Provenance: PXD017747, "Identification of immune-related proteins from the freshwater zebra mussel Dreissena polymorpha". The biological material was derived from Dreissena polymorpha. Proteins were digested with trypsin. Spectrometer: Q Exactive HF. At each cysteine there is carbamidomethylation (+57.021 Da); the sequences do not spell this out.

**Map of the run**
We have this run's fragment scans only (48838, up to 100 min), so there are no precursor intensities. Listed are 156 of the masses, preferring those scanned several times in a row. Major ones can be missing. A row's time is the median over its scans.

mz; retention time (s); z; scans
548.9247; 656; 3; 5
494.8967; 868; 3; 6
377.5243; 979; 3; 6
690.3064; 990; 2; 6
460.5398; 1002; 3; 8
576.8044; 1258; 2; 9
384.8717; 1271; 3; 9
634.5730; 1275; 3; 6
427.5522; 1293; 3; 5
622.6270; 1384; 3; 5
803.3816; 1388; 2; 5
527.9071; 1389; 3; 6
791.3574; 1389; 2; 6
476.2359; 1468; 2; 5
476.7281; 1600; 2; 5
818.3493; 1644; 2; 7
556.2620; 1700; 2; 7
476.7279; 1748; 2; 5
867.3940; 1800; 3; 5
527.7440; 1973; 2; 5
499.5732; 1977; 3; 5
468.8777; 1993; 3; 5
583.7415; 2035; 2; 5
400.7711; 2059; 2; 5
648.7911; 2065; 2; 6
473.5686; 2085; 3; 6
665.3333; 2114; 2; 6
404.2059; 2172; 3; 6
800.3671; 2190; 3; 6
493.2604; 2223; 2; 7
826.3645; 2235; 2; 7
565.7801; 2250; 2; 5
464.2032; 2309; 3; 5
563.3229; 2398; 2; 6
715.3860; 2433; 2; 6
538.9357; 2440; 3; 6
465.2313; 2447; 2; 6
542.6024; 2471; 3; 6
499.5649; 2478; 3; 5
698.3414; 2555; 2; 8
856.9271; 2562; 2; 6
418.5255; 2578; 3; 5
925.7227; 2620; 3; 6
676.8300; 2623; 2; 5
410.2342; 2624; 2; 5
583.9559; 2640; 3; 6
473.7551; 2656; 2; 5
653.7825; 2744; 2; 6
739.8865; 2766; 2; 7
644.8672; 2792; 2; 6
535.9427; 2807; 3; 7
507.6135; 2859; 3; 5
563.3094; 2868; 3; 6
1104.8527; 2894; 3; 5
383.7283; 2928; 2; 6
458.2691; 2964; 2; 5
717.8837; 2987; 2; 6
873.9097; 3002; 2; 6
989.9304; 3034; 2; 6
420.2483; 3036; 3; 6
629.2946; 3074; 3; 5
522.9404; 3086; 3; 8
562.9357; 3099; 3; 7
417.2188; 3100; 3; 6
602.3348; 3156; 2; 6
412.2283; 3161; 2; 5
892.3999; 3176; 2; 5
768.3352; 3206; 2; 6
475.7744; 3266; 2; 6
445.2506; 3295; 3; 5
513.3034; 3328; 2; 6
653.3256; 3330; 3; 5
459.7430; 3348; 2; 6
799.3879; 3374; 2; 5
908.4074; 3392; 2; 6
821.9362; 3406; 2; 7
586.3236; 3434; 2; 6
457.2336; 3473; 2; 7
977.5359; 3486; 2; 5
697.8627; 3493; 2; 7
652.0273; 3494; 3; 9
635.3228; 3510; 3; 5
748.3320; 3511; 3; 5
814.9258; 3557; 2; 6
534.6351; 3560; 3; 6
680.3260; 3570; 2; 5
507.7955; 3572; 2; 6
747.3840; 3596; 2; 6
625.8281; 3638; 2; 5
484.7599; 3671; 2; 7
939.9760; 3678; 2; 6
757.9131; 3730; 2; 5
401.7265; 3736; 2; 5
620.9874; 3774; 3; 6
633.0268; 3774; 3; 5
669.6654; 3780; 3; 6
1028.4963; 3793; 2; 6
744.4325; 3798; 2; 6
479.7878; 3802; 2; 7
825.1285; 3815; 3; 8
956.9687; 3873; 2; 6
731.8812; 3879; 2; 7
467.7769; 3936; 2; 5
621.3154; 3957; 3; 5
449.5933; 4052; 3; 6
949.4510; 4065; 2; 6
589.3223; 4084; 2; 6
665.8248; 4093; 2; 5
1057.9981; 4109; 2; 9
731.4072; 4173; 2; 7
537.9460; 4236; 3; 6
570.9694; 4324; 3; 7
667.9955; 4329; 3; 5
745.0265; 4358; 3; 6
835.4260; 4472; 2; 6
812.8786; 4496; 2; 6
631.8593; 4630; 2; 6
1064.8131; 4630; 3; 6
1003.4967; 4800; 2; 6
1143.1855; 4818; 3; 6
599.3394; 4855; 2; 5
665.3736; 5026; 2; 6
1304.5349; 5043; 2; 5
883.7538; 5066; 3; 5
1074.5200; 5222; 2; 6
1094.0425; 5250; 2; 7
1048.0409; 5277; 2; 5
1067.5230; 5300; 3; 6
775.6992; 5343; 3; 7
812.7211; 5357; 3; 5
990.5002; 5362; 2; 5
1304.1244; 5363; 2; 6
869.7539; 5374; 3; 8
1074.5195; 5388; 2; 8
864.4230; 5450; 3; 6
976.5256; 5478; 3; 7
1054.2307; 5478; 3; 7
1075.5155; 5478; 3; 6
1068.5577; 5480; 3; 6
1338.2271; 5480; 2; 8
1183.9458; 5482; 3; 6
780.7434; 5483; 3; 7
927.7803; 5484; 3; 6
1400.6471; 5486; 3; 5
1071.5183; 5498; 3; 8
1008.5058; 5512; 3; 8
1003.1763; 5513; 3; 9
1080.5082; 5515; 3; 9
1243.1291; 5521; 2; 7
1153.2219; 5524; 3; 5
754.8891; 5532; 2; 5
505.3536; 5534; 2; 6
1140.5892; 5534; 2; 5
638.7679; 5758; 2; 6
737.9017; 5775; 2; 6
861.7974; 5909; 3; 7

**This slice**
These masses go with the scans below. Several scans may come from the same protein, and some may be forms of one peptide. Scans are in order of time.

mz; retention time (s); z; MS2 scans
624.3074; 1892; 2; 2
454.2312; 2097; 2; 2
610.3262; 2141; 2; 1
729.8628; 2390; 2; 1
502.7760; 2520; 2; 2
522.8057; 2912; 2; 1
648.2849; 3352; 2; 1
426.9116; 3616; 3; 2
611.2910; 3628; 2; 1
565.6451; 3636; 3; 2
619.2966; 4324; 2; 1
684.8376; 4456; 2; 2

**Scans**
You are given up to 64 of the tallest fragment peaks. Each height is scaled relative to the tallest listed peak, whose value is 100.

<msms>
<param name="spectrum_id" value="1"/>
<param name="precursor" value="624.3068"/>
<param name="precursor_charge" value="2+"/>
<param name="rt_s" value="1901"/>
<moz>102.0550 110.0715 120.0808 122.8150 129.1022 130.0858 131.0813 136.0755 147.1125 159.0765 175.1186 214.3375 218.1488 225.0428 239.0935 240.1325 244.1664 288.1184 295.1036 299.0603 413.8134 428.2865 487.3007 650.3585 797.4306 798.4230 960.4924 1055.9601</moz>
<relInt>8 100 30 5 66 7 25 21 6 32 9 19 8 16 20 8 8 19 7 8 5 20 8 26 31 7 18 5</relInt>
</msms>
Fragment ions:
mz,ion
147.11,y1
244.17,y2
487.30,y4
650.36,y5
797.43,y6
960.49,y7
159.08,b2
288.12,b3
129.10,y1-18
130.09,y1-17
131.08,a2
102.06,E immonium
120.08,F immonium
136.08,Y immonium
Putative peptide: SAEYFYSRPK (almost certain)
From: pyridoxal 5'-phosphate synthase (DPMN_062771, A0A9D4CA14)

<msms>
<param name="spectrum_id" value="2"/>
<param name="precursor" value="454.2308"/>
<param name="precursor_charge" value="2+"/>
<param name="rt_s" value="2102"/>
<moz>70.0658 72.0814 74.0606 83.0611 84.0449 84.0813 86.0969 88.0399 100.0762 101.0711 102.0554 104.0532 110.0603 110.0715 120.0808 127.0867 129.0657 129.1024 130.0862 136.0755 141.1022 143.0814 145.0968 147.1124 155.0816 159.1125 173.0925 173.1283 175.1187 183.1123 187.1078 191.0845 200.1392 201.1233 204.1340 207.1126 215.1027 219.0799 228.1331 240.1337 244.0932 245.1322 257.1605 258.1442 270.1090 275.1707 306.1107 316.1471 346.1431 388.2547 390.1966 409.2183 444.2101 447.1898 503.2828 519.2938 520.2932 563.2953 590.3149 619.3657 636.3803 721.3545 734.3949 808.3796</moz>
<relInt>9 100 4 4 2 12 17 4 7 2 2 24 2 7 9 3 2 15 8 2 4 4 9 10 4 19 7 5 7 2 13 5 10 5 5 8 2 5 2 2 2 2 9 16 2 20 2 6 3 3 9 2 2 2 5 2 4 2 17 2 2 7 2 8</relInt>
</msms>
Fragment ions:
mz,ion
147.11,y1
275.17,y2
388.25,y3
503.28,y4
721.35,y6
187.11,b2
258.14,b3
129.10,y1-18
130.09,y1-17
257.16,y2-18
240.13,b3-18
159.11,a2
191.08,int(AM(+15.99)-28)
219.08,int(AM(+15.99))
447.19,int(AM(+15.99)DI)
72.08,V immonium
84.04,Q-17 immonium
84.08,K-17 immonium
86.10,L/I immonium
88.04,D immonium
101.07,Q immonium
104.05,M immonium
Putative peptide: SVAM(+15.99)DIQK (almost certain)
From: Cilia- and flagella-associated protein 46 (DPMN_167744, A0A9D4IYW2)

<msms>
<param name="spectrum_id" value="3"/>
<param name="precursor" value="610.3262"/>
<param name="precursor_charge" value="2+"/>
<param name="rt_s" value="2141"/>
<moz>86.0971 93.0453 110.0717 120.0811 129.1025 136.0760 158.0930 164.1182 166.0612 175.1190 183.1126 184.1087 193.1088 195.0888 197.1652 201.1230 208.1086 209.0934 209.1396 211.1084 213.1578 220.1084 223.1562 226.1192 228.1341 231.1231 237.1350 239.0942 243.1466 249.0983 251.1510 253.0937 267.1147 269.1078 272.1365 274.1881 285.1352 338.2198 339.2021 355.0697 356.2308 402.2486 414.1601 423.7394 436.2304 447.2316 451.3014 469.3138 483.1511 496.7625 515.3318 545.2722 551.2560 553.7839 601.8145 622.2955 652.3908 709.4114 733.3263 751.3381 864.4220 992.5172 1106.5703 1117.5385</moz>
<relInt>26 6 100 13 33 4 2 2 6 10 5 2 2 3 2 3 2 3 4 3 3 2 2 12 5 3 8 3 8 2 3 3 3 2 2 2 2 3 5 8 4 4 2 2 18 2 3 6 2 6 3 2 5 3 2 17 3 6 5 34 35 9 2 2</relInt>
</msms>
Fragment ions:
mz,ion
175.12,y1
436.23,y3
551.26,y4
622.30,y5
751.34,y6
864.42,y7
992.52,y8
496.76,y8^2+
1106.57,y9
553.78,y9^2+
228.13,b2
356.23,b3
469.31,b4
158.09,y1-17
272.14,y2-17
733.33,y6-18
545.27,y9-17^2+
211.11,b2-17
338.22,b3-18
339.20,b3-17
451.30,b4-18
601.81,precursor-17^2+
243.15,int(NK)
86.10,L/I immonium
120.08,F immonium
Putative peptide: INKLEADFNR (almost certain)
From: C-type lectin domain-containing protein (DPMN_100975, A0A9D4LGP6)

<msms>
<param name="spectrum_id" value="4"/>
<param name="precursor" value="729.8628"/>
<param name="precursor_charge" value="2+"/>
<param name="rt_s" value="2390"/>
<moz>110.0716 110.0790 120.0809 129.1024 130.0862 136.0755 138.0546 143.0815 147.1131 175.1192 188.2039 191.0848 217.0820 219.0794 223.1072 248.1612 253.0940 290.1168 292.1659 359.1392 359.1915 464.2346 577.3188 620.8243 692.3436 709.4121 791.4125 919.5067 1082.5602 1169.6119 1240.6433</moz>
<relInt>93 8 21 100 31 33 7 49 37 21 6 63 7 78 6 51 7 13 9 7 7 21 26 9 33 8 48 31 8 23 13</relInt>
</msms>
Fragment ions:
mz,ion
147.11,y1
464.23,y4
577.32,y5
692.34,y6
791.41,y7
919.51,y8
1082.56,y9
1169.61,y10
1240.64,y11
620.82,y11^2+
219.08,b2
290.12,b3
129.10,y1-18
130.09,y1-17
359.19,y3-18
359.14,b4-18
191.08,a2
292.17,int(YK)
136.08,Y immonium
Putative peptide: SMASYKVDISE(+14.02)SK (about even)
From: C-type lectin domain-containing protein (DPMN_100975, A0A9D4LGP6), if the peptide is right

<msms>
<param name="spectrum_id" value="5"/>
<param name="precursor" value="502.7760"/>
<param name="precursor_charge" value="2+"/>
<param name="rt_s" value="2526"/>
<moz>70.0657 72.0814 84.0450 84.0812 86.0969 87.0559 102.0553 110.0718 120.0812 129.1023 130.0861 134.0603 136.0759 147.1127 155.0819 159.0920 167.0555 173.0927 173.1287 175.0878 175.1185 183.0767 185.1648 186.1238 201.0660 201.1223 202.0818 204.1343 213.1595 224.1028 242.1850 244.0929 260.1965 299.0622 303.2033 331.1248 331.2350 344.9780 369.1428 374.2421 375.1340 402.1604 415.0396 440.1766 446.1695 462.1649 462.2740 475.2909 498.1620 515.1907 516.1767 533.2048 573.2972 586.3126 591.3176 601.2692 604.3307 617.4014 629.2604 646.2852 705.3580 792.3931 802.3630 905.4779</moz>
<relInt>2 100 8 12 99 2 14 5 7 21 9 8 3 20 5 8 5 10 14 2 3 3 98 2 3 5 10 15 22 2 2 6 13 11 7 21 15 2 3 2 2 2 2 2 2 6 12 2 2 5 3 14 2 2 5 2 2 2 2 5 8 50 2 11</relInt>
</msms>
Fragment ions:
mz,ion
147.11,y1
260.20,y2
331.24,y3
462.27,y4
591.32,y5
705.36,y6
792.39,y7
905.48,y8
213.16,b2
129.10,y1-18
130.09,y1-17
242.19,y2-18
185.16,a2
173.13,int(LS-28)
201.12,int(LS)
202.08,int(SN)
244.09,int(NE)
331.12,int(SNE)
375.13,int(NEM)
446.17,int(NEMA)
462.16,int(SNEM)
72.08,V immonium
84.05,E-18 immonium
84.08,K-17 immonium
86.10,L/I immonium
87.06,N immonium
102.06,E immonium
Putative peptide: VLSNEMALK (almost certain)
From: Uncharacterized protein (DPMN_081111, A0A9D3Y7F7)

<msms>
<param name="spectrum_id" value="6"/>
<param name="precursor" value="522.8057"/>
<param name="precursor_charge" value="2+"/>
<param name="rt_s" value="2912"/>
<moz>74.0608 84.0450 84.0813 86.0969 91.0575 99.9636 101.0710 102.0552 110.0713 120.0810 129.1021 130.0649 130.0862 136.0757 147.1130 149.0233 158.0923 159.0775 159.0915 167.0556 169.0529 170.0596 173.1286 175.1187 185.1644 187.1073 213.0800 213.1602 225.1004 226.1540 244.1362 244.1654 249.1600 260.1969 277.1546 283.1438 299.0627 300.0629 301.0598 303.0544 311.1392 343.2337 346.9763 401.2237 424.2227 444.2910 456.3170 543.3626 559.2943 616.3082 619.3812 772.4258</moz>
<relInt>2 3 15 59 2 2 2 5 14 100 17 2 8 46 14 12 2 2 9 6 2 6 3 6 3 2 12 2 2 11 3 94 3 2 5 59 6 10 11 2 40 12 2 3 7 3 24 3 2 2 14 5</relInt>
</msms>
Fragment ions: nothing assigned
Putative peptide: unidentified

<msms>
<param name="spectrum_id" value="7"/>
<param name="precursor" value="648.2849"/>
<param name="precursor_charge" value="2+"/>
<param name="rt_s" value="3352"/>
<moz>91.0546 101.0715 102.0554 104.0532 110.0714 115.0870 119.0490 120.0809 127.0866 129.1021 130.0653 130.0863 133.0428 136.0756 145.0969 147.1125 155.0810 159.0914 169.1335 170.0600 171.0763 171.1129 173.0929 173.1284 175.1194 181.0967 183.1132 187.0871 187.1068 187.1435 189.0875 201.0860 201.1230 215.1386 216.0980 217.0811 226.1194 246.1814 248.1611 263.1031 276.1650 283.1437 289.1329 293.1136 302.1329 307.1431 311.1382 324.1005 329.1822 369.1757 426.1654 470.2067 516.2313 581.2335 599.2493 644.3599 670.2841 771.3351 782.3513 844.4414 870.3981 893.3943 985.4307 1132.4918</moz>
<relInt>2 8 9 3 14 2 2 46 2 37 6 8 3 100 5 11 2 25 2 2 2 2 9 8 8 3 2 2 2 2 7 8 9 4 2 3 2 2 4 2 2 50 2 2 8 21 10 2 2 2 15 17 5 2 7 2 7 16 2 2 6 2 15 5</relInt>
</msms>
Fragment ions:
mz,ion
147.11,y1
307.14,y2
470.21,y3
599.25,y4
670.28,y5
771.34,y6
870.40,y7
985.43,y8
1132.49,y9
311.14,b2
426.17,b3
129.10,y1-18
130.09,y1-17
289.13,y2-18
581.23,y4-18
283.14,a2
145.10,int(TA-28)
155.08,int(TA-18)
173.09,int(TA)
173.13,int(VT-28)
183.11,int(VT-18)
201.09,int(AE)
201.12,int(VT)
263.10,int(FD)
293.11,int(EY)
302.13,int(TAE)
324.10,int(YC)
102.06,E immonium
120.08,F immonium
133.04,C(cam) immonium
136.08,Y immonium
Putative peptide: YFDVTAEYCK (almost certain)
From: Mannosylglycerate hydrolase MGH1-like glycoside hydrolase domain-containing protein (DPMN_008827, A0A9D4MVV2)

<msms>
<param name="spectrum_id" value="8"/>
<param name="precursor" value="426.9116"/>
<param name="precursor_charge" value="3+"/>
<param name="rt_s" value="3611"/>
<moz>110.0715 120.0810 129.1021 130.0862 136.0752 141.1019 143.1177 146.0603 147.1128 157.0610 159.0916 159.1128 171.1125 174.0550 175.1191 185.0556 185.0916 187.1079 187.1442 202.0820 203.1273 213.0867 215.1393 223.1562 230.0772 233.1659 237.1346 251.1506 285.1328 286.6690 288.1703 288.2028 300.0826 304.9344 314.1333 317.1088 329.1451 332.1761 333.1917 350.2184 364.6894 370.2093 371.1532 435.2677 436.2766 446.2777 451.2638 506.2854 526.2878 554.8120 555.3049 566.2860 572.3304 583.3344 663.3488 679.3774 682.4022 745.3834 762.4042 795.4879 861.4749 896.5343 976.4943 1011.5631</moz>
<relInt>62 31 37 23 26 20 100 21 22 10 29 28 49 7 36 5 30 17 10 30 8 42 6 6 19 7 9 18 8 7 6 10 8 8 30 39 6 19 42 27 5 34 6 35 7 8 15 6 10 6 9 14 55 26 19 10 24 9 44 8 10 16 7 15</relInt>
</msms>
Fragment ions:
mz,ion
147.11,y1
333.19,y2
446.28,y3
583.33,y4
682.40,y5
795.49,y6
896.53,y7
1011.56,y8
506.29,y8^2+
554.81,y9^2+
370.21,y9^3+
171.11,b2
129.10,y1-18
130.09,y1-17
143.12,a2
314.13,int(PDT)
350.22,int(IVH)
451.26,int(TIVH)
526.29,int(PDTIV)
663.35,int(PDTIVH)
110.07,H immonium
159.09,W immonium
Putative peptide: VAPDTIVHIWK (almost certain)
From: Beta-hexosaminidase (DPMN_048373, A0A9D4DDB0)

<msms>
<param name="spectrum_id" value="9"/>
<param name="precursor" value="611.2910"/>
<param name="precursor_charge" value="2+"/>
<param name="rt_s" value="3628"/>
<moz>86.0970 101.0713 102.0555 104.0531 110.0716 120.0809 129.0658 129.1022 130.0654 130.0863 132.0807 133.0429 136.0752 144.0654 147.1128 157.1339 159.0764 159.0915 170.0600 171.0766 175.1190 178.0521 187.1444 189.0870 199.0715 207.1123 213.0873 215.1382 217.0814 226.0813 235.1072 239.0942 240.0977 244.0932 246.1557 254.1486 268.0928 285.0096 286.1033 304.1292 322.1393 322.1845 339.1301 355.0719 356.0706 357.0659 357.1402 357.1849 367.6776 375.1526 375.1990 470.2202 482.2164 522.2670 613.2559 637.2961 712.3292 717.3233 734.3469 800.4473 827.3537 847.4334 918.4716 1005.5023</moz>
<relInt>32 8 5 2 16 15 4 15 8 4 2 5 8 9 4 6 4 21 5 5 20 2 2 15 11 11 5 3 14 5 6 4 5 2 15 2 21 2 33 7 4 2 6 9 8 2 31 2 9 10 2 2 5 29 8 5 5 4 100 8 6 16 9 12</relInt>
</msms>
Fragment ions:
mz,ion
175.12,y1
246.16,y2
375.20,y3
522.27,y4
637.30,y5
734.35,y6
367.68,y6^2+
847.43,y7
918.47,y8
1005.50,y9
217.08,b2
375.15,b4
357.18,y3-18
717.32,y6-17
199.07,b2-18
286.10,b3-18
357.14,b4-18
470.22,b5-18
189.09,a2
159.08,int(SA)
213.09,int(PD)
86.10,L/I immonium
102.06,E immonium
120.08,F immonium
Putative peptide: DTSALPDFEAR (almost certain)
From: C-type lectin domain-containing protein (DPMN_100975, A0A9D4LGP6)

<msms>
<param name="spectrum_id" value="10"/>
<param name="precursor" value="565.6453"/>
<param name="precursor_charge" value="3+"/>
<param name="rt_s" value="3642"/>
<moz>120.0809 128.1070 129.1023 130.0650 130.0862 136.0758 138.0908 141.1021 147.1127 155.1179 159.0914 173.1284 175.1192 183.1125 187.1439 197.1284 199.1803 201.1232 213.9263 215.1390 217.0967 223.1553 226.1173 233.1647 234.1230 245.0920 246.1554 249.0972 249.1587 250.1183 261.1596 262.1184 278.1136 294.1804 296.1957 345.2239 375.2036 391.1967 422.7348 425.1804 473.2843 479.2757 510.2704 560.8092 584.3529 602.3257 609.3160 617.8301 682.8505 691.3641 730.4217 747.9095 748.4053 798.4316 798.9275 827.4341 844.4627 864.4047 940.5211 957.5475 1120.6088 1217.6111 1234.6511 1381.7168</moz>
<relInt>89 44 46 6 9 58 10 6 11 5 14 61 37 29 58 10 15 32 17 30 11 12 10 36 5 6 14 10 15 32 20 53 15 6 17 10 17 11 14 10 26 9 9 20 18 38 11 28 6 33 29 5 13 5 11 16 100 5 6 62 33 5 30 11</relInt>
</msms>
Fragment ions: nothing assigned
Putative peptide: no confident match

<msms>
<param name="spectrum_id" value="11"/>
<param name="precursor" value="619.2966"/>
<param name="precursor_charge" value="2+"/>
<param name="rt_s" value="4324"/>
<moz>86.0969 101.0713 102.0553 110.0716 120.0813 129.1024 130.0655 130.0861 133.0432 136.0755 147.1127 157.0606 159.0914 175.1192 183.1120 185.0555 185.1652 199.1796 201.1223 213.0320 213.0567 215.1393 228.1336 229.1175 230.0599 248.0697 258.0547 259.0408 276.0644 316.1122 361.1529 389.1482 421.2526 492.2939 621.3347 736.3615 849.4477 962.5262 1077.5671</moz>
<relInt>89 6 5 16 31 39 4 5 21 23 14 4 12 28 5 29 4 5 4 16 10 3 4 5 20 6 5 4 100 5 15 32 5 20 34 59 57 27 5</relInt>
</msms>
Fragment ions:
mz,ion
175.12,y1
421.25,y3
492.29,y4
621.33,y5
736.36,y6
849.45,y7
962.53,y8
1077.57,y9
276.06,b2
389.15,b3
258.05,b2-18
133.04,a1
248.07,a2
361.15,a3
201.12,int(DI-28)
229.12,int(DI)
316.11,int(DEA)
86.10,L/I immonium
102.06,E immonium
120.08,F immonium
Putative peptide: CDIIDEAFVR (almost certain)
From: Beta-hexosaminidase (DPMN_048373, A0A9D4DDB0)

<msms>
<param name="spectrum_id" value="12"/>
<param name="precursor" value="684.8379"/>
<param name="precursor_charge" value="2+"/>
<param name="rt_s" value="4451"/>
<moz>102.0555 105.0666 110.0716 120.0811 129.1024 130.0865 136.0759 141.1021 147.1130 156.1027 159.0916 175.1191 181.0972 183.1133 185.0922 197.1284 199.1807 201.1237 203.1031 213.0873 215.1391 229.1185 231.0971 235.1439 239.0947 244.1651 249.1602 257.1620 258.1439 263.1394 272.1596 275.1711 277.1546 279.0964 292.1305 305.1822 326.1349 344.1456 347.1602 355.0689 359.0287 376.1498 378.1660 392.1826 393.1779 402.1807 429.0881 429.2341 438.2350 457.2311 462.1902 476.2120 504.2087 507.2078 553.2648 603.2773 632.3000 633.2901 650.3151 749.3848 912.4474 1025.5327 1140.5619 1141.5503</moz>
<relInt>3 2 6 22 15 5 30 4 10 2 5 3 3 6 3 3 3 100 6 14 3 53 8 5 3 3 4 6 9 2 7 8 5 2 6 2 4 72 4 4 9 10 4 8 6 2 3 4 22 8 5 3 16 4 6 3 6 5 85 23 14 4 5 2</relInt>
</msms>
Fragment ions:
mz,ion
147.11,y1
275.17,y2
438.24,y3
553.26,y4
650.32,y5
749.38,y6
912.45,y7
1025.53,y8
1140.56,y9
229.12,b2
344.15,b3
457.23,b4
129.10,y1-18
130.09,y1-17
257.16,y2-18
258.14,y2-17
632.30,y5-18
633.29,y5-17
326.13,b3-18
201.12,a2
429.23,a4
185.09,int(PD-28)
197.13,int(VP)
213.09,int(PD)
235.14,int(YV-28)
249.16,int(LY-28)
263.14,int(YV)
277.15,int(LY)
279.10,int(DY)
292.13,int(YQ)
376.15,int(PDY)
392.18,int(DLY)
504.21,int(PDYQ)
136.08,Y immonium
Putative peptide: DLDLYVPDYQK (more likely than not)

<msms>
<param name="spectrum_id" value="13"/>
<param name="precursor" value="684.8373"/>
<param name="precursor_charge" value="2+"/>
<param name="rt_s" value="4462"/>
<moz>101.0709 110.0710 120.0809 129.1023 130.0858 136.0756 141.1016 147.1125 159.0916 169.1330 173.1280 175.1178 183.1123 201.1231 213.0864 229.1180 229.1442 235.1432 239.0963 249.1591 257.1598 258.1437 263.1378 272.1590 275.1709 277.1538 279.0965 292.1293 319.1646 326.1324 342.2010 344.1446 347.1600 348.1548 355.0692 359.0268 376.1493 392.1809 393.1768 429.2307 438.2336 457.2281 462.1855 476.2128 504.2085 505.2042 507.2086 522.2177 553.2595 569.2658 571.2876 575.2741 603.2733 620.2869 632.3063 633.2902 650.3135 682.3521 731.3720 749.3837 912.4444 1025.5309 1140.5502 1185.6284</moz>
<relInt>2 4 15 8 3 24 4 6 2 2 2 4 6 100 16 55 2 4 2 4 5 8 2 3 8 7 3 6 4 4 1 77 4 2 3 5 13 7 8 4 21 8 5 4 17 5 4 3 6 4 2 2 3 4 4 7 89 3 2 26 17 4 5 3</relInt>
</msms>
Fragment ions:
mz,ion
147.11,y1
275.17,y2
438.23,y3
553.26,y4
650.31,y5
749.38,y6
912.44,y7
1025.53,y8
1140.55,y9
229.12,b2
344.14,b3
457.23,b4
620.29,b5
129.10,y1-18
130.09,y1-17
257.16,y2-18
258.14,y2-17
632.31,y5-18
633.29,y5-17
731.37,y6-18
326.13,b3-18
201.12,a2
429.23,a4
213.09,int(PD)
235.14,int(YV-28)
249.16,int(LY-28)
263.14,int(YV)
277.15,int(LY)
279.10,int(DY)
292.13,int(YQ)
342.20,int(LDL)
376.15,int(PDY)
392.18,int(DLY)
504.21,int(PDYQ)
101.07,Q immonium
136.08,Y immonium
Putative peptide: DLDLYVPDYQK (more likely than not)

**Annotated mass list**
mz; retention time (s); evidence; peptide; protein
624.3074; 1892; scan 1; SAEYFYSRPK; pyridoxal 5'-phosphate synthase (A0A9D4CA14)
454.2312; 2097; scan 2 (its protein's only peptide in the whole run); SVAM(+15.99)DIQK; Cilia- and flagella-associated protein 46 (A0A9D4IYW2) (rests on one peptide)
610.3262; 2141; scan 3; INKLEADFNR; C-type lectin domain-containing protein (A0A9D4LGP6)
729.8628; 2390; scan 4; SMASYKVDISE(+14.02)SK (uncertain); C-type lectin domain-containing protein (A0A9D4LGP6), if the peptide is right
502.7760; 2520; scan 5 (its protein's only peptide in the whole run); VLSNEMALK; Uncharacterized protein (A0A9D3Y7F7) (rests on one peptide)
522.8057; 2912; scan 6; unknown; -
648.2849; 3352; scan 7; YFDVTAEYCK; Mannosylglycerate hydrolase MGH1-like glycoside hydrolase domain-containing protein (A0A9D4MVV2)
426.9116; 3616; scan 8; VAPDTIVHIWK; Beta-hexosaminidase (A0A9D4DDB0)
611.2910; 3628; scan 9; DTSALPDFEAR; C-type lectin domain-containing protein (A0A9D4LGP6)
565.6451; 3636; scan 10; unknown; -
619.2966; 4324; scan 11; CDIIDEAFVR; Beta-hexosaminidase (A0A9D4DDB0)
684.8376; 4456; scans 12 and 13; DLDLYVPDYQK (uncertain); -

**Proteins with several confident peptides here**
- Scans 3 and 9: 2 peptides of C-type lectin domain-containing protein (DPMN_100975, A0A9D4LGP6). These scans cover residues 306-315 and 323-333 of its 485 residues. Scan 4 may belong here too.
- Scans 8 and 11: 2 peptides of Beta-hexosaminidase (DPMN_048373, A0A9D4DDB0). These scans cover residues 74-83 and 406-416 of its 546 residues.